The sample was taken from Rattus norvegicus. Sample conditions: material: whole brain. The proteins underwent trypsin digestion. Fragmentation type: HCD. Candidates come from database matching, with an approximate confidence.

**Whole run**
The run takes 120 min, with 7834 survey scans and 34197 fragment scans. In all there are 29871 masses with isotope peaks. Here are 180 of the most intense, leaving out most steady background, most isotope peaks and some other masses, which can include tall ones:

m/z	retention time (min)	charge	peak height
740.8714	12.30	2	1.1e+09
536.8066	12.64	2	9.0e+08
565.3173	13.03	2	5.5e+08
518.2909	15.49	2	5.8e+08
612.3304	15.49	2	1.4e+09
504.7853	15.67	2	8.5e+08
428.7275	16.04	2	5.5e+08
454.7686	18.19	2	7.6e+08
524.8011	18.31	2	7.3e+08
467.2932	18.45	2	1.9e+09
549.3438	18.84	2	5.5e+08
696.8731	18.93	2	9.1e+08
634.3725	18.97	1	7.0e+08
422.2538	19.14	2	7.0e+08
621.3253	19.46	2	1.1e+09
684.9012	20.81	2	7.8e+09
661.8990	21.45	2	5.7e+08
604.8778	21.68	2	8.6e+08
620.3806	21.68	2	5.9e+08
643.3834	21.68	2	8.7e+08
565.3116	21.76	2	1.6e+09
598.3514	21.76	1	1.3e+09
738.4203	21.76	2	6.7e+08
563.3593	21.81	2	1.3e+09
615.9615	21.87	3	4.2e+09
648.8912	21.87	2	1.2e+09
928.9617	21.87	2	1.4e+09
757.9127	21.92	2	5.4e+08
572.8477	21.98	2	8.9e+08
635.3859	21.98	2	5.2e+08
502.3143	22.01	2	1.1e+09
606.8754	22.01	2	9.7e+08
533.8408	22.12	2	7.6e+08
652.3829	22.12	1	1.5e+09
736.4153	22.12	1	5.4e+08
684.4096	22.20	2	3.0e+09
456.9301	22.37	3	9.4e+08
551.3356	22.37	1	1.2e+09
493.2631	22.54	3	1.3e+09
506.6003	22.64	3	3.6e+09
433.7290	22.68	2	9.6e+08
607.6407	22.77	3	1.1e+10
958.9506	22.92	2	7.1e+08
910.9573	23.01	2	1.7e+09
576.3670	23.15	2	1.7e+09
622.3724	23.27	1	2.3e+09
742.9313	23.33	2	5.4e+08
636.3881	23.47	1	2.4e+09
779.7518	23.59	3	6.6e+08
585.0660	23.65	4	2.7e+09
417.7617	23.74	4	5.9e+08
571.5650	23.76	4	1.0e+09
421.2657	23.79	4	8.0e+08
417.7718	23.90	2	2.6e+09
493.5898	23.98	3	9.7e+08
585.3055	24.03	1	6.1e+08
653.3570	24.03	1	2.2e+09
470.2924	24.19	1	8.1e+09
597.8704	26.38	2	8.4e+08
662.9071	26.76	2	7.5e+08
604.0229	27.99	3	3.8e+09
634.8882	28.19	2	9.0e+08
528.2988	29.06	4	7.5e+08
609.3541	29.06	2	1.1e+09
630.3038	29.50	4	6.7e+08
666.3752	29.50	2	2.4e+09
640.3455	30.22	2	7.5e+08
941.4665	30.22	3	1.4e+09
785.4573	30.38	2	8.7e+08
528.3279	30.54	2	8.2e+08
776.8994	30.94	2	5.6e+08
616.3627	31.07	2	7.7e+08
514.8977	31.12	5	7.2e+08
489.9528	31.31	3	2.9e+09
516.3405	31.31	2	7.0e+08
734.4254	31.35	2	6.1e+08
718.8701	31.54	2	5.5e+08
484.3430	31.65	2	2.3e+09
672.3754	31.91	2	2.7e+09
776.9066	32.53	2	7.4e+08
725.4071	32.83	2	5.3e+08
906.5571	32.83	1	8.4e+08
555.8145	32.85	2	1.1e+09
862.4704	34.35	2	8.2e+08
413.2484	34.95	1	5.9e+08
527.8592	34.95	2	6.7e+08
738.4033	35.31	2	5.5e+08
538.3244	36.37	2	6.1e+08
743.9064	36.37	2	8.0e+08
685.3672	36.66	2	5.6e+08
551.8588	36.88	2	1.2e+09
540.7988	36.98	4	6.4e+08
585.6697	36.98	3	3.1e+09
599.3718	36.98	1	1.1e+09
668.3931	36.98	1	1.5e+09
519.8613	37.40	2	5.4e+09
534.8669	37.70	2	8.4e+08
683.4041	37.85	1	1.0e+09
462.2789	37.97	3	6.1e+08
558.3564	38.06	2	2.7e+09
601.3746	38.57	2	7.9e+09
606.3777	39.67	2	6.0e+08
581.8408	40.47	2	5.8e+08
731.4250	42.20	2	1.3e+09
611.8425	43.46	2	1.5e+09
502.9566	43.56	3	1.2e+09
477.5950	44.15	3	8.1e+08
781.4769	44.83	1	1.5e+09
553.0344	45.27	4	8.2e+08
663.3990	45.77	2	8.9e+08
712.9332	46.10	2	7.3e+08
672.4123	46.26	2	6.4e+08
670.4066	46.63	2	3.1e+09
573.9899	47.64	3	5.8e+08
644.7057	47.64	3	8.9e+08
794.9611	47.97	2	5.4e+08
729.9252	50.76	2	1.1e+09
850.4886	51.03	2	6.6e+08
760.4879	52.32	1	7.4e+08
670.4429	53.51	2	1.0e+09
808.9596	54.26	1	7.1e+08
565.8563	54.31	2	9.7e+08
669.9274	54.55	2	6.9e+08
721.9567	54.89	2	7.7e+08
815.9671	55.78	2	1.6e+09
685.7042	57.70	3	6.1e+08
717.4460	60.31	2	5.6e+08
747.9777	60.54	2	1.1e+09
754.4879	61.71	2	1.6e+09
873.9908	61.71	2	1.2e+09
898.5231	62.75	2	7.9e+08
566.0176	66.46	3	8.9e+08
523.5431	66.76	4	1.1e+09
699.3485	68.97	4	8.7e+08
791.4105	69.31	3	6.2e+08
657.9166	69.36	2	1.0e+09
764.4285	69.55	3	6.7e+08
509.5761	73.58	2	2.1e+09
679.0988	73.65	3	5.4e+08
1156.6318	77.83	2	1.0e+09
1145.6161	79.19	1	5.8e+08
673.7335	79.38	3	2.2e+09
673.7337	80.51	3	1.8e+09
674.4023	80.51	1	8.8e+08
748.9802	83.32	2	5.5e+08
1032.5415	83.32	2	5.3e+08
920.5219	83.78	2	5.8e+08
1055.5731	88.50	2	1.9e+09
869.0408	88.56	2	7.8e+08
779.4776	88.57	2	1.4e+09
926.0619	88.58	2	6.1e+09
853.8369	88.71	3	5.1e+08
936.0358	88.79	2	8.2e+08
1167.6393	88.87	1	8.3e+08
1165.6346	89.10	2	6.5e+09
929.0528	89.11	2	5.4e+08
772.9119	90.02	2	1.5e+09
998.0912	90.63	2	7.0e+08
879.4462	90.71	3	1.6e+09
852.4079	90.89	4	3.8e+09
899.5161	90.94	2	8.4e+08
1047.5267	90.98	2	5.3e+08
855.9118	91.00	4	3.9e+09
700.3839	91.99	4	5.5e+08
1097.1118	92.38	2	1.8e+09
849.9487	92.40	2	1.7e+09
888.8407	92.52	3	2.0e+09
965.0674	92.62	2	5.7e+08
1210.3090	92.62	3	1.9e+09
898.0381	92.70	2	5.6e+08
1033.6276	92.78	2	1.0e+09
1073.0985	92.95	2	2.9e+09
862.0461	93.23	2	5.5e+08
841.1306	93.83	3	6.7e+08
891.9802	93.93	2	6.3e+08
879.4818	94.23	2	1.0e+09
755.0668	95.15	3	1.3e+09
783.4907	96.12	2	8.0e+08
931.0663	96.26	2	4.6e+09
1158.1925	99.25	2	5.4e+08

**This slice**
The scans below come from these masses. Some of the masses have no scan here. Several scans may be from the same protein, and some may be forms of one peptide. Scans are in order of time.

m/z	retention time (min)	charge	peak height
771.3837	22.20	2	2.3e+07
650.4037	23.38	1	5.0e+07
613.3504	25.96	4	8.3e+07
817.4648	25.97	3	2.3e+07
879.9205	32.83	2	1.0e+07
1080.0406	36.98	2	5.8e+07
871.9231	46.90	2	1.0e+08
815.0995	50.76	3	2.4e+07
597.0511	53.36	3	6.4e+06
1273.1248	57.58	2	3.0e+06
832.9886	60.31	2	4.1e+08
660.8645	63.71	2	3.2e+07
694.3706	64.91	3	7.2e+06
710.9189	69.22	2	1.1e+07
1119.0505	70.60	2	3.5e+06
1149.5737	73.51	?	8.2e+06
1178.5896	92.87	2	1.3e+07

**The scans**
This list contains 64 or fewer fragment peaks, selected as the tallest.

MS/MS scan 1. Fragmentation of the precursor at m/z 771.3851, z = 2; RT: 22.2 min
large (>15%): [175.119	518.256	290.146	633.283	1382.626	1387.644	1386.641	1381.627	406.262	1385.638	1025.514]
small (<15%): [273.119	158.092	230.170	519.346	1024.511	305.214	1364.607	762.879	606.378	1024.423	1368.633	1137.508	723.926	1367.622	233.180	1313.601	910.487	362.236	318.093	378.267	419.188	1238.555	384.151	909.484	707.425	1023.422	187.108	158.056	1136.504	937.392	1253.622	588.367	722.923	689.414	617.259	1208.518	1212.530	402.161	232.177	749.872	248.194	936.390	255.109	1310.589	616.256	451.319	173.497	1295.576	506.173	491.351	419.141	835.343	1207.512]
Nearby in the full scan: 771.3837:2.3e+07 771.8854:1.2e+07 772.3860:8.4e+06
Labelled peaks: {"y1": 175.119, "y4": 518.256, "y2": 290.146, "y5": 633.283, "b1": 406.262, "y2-17": 273.119, "y1-17": 158.092, "b2": 519.346, "b7": 1024.511, "tag ion": 305.214, "b3": 606.378, "internal SDD": 318.093, "a1": 378.267, "y3": 419.188, "b6": 909.484, "b4": 707.425, "y9": 1023.422, "y10": 1136.504, "b3-18": 588.367, "b4-18": 689.414, "y3-17": 402.161, "y8": 936.390, "y5-17": 616.256, "a2": 491.351, "internal TSDD": 419.141, "y7": 835.343}
Proposed sequence: (tmtpro)-TLSTSDDVEDR, very strong, 99%

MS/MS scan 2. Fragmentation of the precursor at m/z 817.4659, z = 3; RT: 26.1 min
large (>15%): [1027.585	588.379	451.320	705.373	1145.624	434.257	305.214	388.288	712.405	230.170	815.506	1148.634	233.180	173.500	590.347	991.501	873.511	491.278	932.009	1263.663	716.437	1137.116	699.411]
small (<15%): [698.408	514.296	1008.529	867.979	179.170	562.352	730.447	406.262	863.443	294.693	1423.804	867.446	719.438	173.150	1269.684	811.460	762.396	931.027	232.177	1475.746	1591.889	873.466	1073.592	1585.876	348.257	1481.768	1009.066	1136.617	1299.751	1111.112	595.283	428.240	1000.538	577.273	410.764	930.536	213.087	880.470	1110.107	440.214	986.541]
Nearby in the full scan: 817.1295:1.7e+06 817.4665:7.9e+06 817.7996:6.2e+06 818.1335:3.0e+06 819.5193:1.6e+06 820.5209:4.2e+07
Labelled peaks: {"y6": 1027.585, "y2": 588.379, "y1": 451.320, "b4": 705.373, "b1": 434.257, "tag ion": 305.214, "b8(2+)": 712.405, "y4": 815.506, "b3": 590.347, "b7": 991.501, "y10(2+)": 873.511, "b2": 491.278, "b12(2+)": 932.009, "y3": 716.437, "y3-17": 699.411, "y6(2+)": 514.296, "b11(2+)": 867.979, "a3": 562.352, "y7(2+)": 730.447, "a1": 406.262, "b6": 863.443, "y2(2+)": 294.693, "b8": 1423.804, "internal GTQK(tmtpro)": 719.438, "p-18(3+)": 811.460, "b5": 762.396, "y11(2+)": 931.027, "y13(2+)": 1009.066, "b13(2+)": 1000.538, "internal PDVQH": 577.273, "y5": 930.536, "internal PD": 213.087, "internal PDVQ": 440.214}
Proposed sequence: (tmtpro)-EGVDGTQK(tmtpro)PDVQHK(tmtpro), very strong, 99%

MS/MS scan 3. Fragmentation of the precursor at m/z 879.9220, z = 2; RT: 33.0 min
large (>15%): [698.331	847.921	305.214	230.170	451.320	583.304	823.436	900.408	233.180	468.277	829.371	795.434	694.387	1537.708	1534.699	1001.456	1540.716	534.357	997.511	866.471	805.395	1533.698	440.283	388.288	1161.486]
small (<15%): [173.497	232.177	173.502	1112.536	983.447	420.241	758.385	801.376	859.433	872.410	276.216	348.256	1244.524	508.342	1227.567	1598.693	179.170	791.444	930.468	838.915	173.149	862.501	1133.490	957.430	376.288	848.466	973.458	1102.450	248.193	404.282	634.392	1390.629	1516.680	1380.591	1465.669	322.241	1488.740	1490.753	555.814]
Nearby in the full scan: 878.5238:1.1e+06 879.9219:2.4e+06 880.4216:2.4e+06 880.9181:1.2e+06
Labelled peaks: {"b3": 698.331, "p-64(2+)": 847.921, "tag ion": 305.214, "y1": 451.320, "b2": 583.304, "b5": 900.408, "b1": 468.277, "b4": 829.371, "y4-64": 795.434, "y3-64": 694.387, "b6": 1001.456, "y2-64": 534.357, "y6-64": 997.511, "y5-64": 866.471, "a1": 440.283, "b7": 1161.486, "y7-64": 1112.536, "b6-18": 983.447, "y3": 758.385, "a4": 801.376, "y4": 859.433, "a5": 872.410, "b8-64": 1244.524, "y8-64": 1227.567, "y5": 930.468, "a7": 1133.490, "a6": 973.458}
Proposed sequence: (tmtpro)-YDDMATC(cam)M(ox)K(tmtpro), very strong, 99%

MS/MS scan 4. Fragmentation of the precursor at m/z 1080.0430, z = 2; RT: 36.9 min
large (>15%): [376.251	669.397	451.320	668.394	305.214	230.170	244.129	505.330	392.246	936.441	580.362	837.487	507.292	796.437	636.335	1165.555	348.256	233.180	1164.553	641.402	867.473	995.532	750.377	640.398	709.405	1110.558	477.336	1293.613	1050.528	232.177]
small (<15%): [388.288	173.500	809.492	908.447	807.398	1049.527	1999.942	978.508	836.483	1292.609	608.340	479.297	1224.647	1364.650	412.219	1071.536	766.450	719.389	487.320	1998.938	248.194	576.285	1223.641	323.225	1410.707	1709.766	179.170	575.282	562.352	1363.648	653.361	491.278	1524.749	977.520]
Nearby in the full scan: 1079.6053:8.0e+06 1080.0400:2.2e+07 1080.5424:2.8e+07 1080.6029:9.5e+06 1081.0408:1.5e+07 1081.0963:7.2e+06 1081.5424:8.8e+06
Labelled peaks: {"b1": 376.251, "y1": 451.320, "tag ion": 305.214, "b6": 936.441, "y2": 580.362, "b2": 507.292, "y4": 796.437, "b3": 636.335, "b8 13C": 1165.555, "a1": 348.256, "b8": 1164.553, "y5": 867.473, "y6": 995.532, "b4": 750.377, "y3": 709.405, "y7": 1110.558, "b9 13C": 1293.613, "b7 13C": 1050.528, "a6": 908.447, "b5": 807.398, "b7": 1049.527, "y6-17": 978.508, "b9": 1292.609, "a3": 608.340, "a2": 479.297, "y8 13C": 1224.647, "b10 13C": 1364.650, "p-17(2+)": 1071.536, "y8": 1223.641, "y2-18": 562.352, "b10": 1363.648, "y6-18": 977.520}
Proposed sequence: (tmtpro)-AMENGEIDQASEEK(tmtpro), very strong, 99%

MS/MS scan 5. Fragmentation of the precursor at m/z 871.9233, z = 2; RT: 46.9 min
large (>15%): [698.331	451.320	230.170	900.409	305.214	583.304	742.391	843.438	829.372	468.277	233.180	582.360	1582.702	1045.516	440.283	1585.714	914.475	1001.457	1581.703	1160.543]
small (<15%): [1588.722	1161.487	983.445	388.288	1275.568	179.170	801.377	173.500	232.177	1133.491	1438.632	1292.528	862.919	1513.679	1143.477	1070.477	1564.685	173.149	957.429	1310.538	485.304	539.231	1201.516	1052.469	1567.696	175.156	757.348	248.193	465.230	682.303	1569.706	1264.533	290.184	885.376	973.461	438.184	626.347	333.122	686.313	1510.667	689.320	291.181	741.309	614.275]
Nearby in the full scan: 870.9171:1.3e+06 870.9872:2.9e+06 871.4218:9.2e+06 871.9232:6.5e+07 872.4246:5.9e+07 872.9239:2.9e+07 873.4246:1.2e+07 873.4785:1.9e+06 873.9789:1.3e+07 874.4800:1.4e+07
Against scan 3, the neutral mass is about 16.00 Da lighter. Shared peaks include that scan's b1, b2, b3, b4, b5, b6, b7 and y1. Moved by the same mass: that scan's y3 to 742.391, y4 to 843.438, y5 to 914.475.
Labelled peaks: {"b3": 698.331, "y1": 451.320, "b5": 900.409, "tag ion": 305.214, "b2": 583.304, "y3": 742.391, "y4": 843.438, "b4": 829.372, "b1": 468.277, "y2": 582.360, "y6": 1045.516, "a1": 440.283, "y5": 914.475, "b6": 1001.457, "y7": 1160.543, "b7": 1161.487, "b6-18": 983.445, "y8": 1275.568, "a4": 801.377, "a7": 1133.491, "b8": 1292.528, "p-18(2+)": 862.919, "b7-18": 1143.477, "a8": 1264.533, "a6": 973.461, "internal ATC(cam)": 333.122}
Proposed sequence: (tmtpro)-YDDMATC(cam)MK(tmtpro), very strong, 99%

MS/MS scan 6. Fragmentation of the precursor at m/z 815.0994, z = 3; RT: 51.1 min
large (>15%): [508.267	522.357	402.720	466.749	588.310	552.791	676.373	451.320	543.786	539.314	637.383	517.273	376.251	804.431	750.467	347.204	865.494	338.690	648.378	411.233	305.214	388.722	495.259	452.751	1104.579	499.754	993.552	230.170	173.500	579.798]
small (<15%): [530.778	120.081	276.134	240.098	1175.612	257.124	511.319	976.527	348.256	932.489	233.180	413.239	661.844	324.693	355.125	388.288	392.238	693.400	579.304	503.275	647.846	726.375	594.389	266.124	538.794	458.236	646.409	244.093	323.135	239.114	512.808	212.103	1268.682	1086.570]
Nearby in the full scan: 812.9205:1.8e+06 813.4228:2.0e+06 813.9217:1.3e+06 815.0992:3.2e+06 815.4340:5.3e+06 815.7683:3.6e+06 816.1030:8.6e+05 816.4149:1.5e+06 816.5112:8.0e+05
Labelled peaks: {"b6-18(2+)": 508.267, "y2": 522.357, "b4(2+)": 402.720, "b5(2+)": 466.749, "b8(2+)": 588.310, "b7(2+)": 552.791, "b3": 676.373, "y1": 451.320, "b7-18(2+)": 543.786, "b2": 539.314, "y3": 637.383, "b6(2+)": 517.273, "b1": 376.251, "b4": 804.431, "y4": 750.467, "y5": 865.494, "b3(2+)": 338.690, "a3": 648.378, "tag ion": 305.214, "b7": 1104.579, "y6": 993.552, "b8-17(2+)": 579.798, "Imm-F": 120.081, "internal FQ": 276.134, "b8": 1175.612, "internal QQ": 257.124, "a2": 511.319, "y6-17": 976.527, "a1": 348.256, "b5": 932.489, "b9(2+)": 661.844, "b8-18(2+)": 579.304, "internal HQ": 266.124, "b5-17(2+)": 458.236, "internal QD": 244.093, "y8": 1268.682, "b7-18": 1086.570}
Proposed sequence: (tmtpro)-AYHQQTAAFQQDLDAK(tmtpro), very strong, 99%

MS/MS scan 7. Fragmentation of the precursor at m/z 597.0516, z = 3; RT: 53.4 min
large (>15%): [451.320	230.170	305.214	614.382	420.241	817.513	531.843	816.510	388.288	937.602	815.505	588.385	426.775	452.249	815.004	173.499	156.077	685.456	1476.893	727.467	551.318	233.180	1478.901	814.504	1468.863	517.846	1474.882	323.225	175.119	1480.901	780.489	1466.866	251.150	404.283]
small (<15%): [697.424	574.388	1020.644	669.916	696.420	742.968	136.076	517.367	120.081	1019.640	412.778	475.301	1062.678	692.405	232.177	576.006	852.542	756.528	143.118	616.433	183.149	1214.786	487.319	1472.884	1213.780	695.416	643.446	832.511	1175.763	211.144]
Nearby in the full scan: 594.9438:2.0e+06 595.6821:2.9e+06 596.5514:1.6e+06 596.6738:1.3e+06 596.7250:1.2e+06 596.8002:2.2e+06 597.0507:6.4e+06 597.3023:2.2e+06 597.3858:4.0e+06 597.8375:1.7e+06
Labelled peaks: {"y1": 451.320, "tag ion": 305.214, "y2": 614.382, "b1": 420.241, "b4(2+)": 531.843, "y5": 937.602, "b5(2+)": 588.385, "b2(2+)": 426.775, "y6(2+)": 685.456, "y3": 727.467, "b6(2+)": 669.916, "Imm-Y": 136.076, "b3(2+)": 475.301, "b4": 1062.678, "b2": 852.542, "internal K(tmtpro)PLI": 756.528, "internal K(tmtpro)PL": 643.446, "b5": 1175.763}
Proposed sequence: (tmtpro)-DK(tmtpro)PLIYK(tmtpro), very strong, 99%

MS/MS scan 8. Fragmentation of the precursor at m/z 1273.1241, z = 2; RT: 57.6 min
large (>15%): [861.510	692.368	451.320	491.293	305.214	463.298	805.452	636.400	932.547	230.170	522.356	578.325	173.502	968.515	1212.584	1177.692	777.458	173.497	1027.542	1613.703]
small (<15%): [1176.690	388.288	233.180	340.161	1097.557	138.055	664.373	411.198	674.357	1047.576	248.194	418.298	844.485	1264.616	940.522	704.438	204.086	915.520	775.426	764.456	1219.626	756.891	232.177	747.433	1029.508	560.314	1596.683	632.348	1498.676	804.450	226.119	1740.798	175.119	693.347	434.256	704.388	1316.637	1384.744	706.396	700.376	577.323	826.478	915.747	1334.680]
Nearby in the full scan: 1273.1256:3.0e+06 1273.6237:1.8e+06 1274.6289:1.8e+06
Labelled peaks: {"y5": 861.510, "b3": 692.368, "y1": 451.320, "b1": 491.293, "tag ion": 305.214, "a1": 463.298, "b4": 805.452, "y3": 636.400, "y6": 932.547, "y2": 522.356, "b2": 578.325, "b5": 968.515, "b7": 1212.584, "a4": 777.458, "b11": 1613.703, "internal PQN": 340.161, "b6": 1097.557, "a3": 664.373, "internal APQN": 411.198, "b3-18": 674.357, "y7": 1047.576, "y5-17": 844.485, "p-17(2+)": 1264.616, "a5": 940.522, "y6-17": 915.520, "y4": 764.456, "y9": 1219.626, "y4-17": 747.433, "b2-18": 560.314, "b11-17": 1596.683, "b10": 1498.676, "internal PQ": 226.119, "y13": 1740.798, "y10-17": 1316.637}
Proposed sequence: (tmtpro)-WSNIYEDNGDDAPQNAK(tmtpro), very strong, 99%

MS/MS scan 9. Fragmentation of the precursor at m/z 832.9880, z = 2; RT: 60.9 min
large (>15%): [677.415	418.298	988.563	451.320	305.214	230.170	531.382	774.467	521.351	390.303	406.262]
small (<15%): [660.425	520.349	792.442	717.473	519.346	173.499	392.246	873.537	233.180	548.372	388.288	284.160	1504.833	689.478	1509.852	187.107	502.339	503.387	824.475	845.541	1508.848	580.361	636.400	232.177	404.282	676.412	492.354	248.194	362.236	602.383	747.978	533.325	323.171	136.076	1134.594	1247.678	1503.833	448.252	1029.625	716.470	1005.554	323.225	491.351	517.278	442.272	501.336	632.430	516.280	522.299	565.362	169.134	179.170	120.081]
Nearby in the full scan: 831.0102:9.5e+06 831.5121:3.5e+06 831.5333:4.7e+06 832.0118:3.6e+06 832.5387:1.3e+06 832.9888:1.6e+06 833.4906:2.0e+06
Labelled peaks: {"y3": 677.415, "b1": 418.298, "b6": 988.563, "y1": 451.320, "tag ion": 305.214, "b2": 531.382, "b4": 774.467, "a1": 390.303, "b3": 660.425, "y4": 792.442, "b5": 873.537, "a2": 503.387, "p-17(2+)": 824.475, "a5": 845.541, "y2": 580.361, "y7": 1134.594, "y8": 1247.678, "y6": 1005.554, "a3": 632.430}
Proposed sequence: (tmtpro)-LIENVDPEK(tmtpro), very strong, 99%

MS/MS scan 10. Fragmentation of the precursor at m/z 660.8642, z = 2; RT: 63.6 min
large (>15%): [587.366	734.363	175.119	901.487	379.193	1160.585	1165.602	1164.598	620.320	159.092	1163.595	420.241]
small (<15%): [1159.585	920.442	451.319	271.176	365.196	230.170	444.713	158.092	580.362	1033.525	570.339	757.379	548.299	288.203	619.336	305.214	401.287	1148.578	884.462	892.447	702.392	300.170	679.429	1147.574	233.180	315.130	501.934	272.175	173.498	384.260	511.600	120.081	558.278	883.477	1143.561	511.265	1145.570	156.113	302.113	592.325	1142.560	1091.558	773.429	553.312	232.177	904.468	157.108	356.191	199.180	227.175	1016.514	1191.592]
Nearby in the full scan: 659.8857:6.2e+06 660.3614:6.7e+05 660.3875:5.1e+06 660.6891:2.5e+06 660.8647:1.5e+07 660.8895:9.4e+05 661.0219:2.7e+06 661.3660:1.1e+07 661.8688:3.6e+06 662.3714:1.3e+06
Labelled peaks: {"y4": 587.366, "b4": 734.363, "y1": 175.119, "y7": 901.487, "Imm-W": 159.092, "b1": 420.241, "b5": 920.442, "y2-17": 271.176, "y1-17": 158.092, "b6": 1033.525, "y4-17": 570.339, "b2": 548.299, "y2": 288.203, "b3": 619.336, "tag ion": 305.214, "y3": 401.287, "y7-17": 884.462, "a5": 892.447, "y5": 702.392, "internal WL": 300.170, "internal QAD": 315.130, "internal WL-28": 272.175, "y3-17": 384.260, "y7-18": 883.477, "internal DW": 302.113, "y6": 773.429, "y1-18": 157.108, "internal LL-28": 199.180, "internal LL": 227.175}
Proposed sequence: (tmtpro)-DQADWLLR, very strong, 99%

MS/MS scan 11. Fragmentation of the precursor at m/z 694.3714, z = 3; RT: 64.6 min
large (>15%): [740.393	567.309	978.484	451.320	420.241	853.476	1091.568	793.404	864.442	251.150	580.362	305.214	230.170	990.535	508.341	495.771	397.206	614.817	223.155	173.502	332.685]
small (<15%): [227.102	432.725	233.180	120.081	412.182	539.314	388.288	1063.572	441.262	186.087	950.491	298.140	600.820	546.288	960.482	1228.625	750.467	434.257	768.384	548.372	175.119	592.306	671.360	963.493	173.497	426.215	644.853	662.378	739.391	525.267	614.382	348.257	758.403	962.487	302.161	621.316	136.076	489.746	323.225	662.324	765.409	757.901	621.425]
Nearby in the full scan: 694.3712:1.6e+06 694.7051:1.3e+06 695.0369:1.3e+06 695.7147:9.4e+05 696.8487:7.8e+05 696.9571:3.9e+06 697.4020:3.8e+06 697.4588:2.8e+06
Labelled peaks: {"y3": 740.393, "b2": 567.309, "b6": 978.484, "y1": 451.320, "b1": 420.241, "y4": 853.476, "b7": 1091.568, "b4": 793.404, "b5": 864.442, "internal LH": 251.150, "y2": 580.362, "tag ion": 305.214, "y5": 990.535, "y5(2+)": 495.771, "b8(2+)": 614.817, "internal LH-28": 223.155, "internal PE": 227.102, "Imm-F": 120.081, "internal PEAN": 412.182, "a2": 539.314, "a7": 1063.572, "internal AN": 186.087, "a6": 950.491, "internal PEA": 298.140, "y7-17(2+)": 600.820, "b6-18": 960.482, "b8": 1228.625, "b9(2+)": 671.360, "y8(2+)": 644.853, "internal PEANL": 525.267, "y10(2+) 13C": 758.403, "internal PEANLH": 662.324, "a4": 765.409, "y10(2+)": 757.901}
Proposed sequence: (tmtpro)-DFPEANLHLC(cam)EK(tmtpro), very strong, 99%

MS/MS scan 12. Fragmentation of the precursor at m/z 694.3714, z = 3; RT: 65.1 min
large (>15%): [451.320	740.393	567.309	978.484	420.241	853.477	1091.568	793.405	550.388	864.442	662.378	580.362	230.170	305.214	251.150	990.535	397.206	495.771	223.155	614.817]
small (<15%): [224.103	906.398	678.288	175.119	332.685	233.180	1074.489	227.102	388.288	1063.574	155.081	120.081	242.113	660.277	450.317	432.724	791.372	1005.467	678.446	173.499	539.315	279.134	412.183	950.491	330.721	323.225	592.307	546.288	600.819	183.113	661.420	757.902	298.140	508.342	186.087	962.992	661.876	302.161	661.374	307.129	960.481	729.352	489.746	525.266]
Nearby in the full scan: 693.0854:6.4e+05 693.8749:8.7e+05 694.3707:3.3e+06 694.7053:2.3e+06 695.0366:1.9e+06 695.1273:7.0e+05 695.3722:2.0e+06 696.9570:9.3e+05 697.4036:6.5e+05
Same precursor as scan 11 and at about the same time. Shared peaks include that scan's b8(2+), y1, y2, y3, y4, y5, y5(2+) and y10(2+).
Labelled peaks: {"y1": 451.320, "y3": 740.393, "b2": 567.309, "b6": 978.484, "b1": 420.241, "y4": 853.477, "b7": 1091.568, "b4": 793.405, "b5": 864.442, "y2": 580.362, "tag ion": 305.214, "internal LH": 251.150, "y5": 990.535, "y5(2+)": 495.771, "internal LH-28": 223.155, "b8(2+)": 614.817, "internal PE": 227.102, "a7": 1063.574, "Imm-F": 120.081, "a2": 539.315, "internal PEAN": 412.183, "a6": 950.491, "y7-17(2+)": 600.819, "y10(2+)": 757.902, "internal PEA": 298.140, "internal AN": 186.087, "b6-18": 960.481, "internal PEANL": 525.266}
Proposed sequence: (tmtpro)-DFPEANLHLC(cam)EK(tmtpro), very strong, 99%

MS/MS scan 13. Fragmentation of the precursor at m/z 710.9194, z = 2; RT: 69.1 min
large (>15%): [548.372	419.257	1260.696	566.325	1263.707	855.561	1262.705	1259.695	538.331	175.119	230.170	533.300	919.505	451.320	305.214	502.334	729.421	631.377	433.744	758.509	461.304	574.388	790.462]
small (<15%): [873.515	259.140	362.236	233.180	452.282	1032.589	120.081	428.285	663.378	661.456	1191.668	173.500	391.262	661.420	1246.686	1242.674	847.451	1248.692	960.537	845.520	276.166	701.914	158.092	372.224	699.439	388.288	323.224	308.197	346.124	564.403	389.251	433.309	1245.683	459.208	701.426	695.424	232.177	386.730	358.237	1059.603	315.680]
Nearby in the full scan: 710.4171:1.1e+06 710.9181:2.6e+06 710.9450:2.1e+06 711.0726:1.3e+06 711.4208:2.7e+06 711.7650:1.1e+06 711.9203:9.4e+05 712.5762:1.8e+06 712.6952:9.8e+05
Labelled peaks: {"y1": 175.119, "b6": 919.505, "tag ion": 305.214, "y4": 502.334, "y5": 631.377, "b2": 461.304, "b3": 574.388, "b5": 790.462, "y2-17": 259.140, "b1": 362.236, "b7": 1032.589, "b4": 661.420, "y7": 847.451, "y8": 960.537, "y2": 276.166, "p-18(2+)": 701.914, "y1-17": 158.092, "y3-17": 372.224, "internal SEE": 346.124, "y3": 389.251, "a2": 433.309, "internal LSEE": 459.208, "y9": 1059.603}
Proposed sequence: (tmtpro)-GVLSEELLTR, very strong, 99%

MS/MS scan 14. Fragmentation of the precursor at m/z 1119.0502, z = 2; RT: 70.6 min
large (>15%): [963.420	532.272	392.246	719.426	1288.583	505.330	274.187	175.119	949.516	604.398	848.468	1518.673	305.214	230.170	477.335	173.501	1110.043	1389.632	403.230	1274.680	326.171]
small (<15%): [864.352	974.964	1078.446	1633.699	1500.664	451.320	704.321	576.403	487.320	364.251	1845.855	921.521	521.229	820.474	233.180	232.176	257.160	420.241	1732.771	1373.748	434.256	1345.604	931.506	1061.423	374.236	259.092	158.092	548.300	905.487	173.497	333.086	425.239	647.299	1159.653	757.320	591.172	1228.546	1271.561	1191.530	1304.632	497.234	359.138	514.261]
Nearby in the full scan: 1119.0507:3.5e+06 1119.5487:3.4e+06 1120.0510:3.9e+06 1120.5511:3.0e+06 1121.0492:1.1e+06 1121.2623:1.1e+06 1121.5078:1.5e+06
Labelled peaks: {"y8": 963.420, "y4": 532.272, "b1": 392.246, "b4": 719.426, "y11": 1288.583, "b2": 505.330, "y2": 274.187, "y1": 175.119, "b6": 949.516, "b3": 604.398, "b5": 848.468, "y13": 1518.673, "tag ion": 305.214, "a2": 477.335, "p-18(2+)": 1110.043, "y12": 1389.632, "y3": 403.230, "b9": 1274.680, "internal PLD": 326.171, "y7": 864.352, "y9": 1078.446, "y14": 1633.699, "y13-18": 1500.664, "y6": 704.321, "a3": 576.403, "b2-18": 487.320, "a1": 364.251, "y16": 1845.855, "a6": 921.521, "a5": 820.474, "y2-17": 257.160, "y15": 1732.771, "b10": 1373.748, "b6-18": 931.506, "y9-17": 1061.423, "internal EE": 259.092, "y1-17": 158.092, "internal C(cam)GD": 333.086, "internal PLDV": 425.239, "y5": 647.299, "b8": 1159.653, "y11-17": 1271.561, "y10": 1191.530, "y4-18": 514.261}
Proposed sequence: (tmtpro)-SLVDETPLDVC(cam)GDEEVR, very strong, 99%

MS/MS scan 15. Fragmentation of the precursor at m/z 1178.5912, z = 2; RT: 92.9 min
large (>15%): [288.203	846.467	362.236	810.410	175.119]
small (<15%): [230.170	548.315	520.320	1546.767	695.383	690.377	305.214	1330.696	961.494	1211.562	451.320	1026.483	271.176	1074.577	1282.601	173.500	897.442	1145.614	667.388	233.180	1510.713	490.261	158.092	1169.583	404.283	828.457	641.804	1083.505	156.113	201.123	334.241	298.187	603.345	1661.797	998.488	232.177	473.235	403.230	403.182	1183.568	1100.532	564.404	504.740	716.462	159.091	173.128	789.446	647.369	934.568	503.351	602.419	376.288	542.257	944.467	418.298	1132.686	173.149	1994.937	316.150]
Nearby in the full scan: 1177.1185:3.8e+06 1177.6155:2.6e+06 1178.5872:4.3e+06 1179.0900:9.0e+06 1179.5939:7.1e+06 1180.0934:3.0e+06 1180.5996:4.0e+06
Labelled peaks: {"y2": 288.203, "y8": 846.467, "b1": 362.236, "b4": 810.410, "y1": 175.119, "b2": 548.315, "a2": 520.320, "y15": 1546.767, "b3": 695.383, "y6": 690.377, "tag ion": 305.214, "y13": 1330.696, "y9": 961.494, "b8": 1211.562, "b6": 1026.483, "y2-17": 271.176, "y10": 1074.577, "b9": 1282.601, "b5": 897.442, "y11": 1145.614, "a3": 667.388, "b11": 1510.713, "y4": 490.261, "y1-17": 158.092, "p-18(2+)": 1169.583, "y8-18": 828.457, "b7": 1083.505, "internal SI": 201.123, "a1": 334.241, "y5": 603.345, "y16": 1661.797, "a6": 998.488, "y4-17": 473.235, "y3": 403.230, "internal SISD": 403.182, "a8": 1183.568, "Imm-W": 159.091, "internal SI-28": 173.128, "y7": 789.446, "y9-17": 944.467, "y18": 1994.937, "internal ISD": 316.150}
Proposed sequence: (tmtpro)-GWFDSEGQALDGVSISDLR, very strong, 99%

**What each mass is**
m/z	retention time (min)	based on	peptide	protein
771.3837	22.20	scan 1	(tmtpro)-TLSTSDDVEDR	Exoc4
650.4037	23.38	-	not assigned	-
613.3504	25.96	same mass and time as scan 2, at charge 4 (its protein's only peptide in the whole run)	(tmtpro)-EGVDGTQK(tmtpro)PDVQHK(tmtpro)	A1bg (rests on one peptide)
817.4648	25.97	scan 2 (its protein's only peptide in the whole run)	(tmtpro)-EGVDGTQK(tmtpro)PDVQHK(tmtpro)	A1bg (rests on one peptide)
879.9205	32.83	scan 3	(tmtpro)-YDDMATC(cam)M(ox)K(tmtpro)	Ywhaq
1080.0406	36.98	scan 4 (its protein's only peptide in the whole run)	(tmtpro)-AMENGEIDQASEEK(tmtpro)	Osbpl1a (rests on one peptide)
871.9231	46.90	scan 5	(tmtpro)-YDDMATC(cam)MK(tmtpro)	Ywhaq
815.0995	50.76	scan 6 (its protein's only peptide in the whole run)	(tmtpro)-AYHQQTAAFQQDLDAK(tmtpro)	Ccdc127 (rests on one peptide)
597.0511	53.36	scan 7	(tmtpro)-DK(tmtpro)PLIYK(tmtpro)	Atrx
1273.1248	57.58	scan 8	(tmtpro)-WSNIYEDNGDDAPQNAK(tmtpro)	C2h1orf52
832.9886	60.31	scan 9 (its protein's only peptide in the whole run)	(tmtpro)-LIENVDPEK(tmtpro)	Napg (rests on one peptide)
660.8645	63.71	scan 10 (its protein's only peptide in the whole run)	(tmtpro)-DQADWLLR	Adcy9 (rests on one peptide)
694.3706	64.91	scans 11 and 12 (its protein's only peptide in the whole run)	(tmtpro)-DFPEANLHLC(cam)EK(tmtpro)	Ldah (rests on one peptide)
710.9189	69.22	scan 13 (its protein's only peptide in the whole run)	(tmtpro)-GVLSEELLTR	Spata2L (rests on one peptide)
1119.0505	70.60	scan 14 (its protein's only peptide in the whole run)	(tmtpro)-SLVDETPLDVC(cam)GDEEVR	Ppp1r16a (rests on one peptide)
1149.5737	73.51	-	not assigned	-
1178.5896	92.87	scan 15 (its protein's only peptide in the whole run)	(tmtpro)-GWFDSEGQALDGVSISDLR	Rpa1 (rests on one peptide)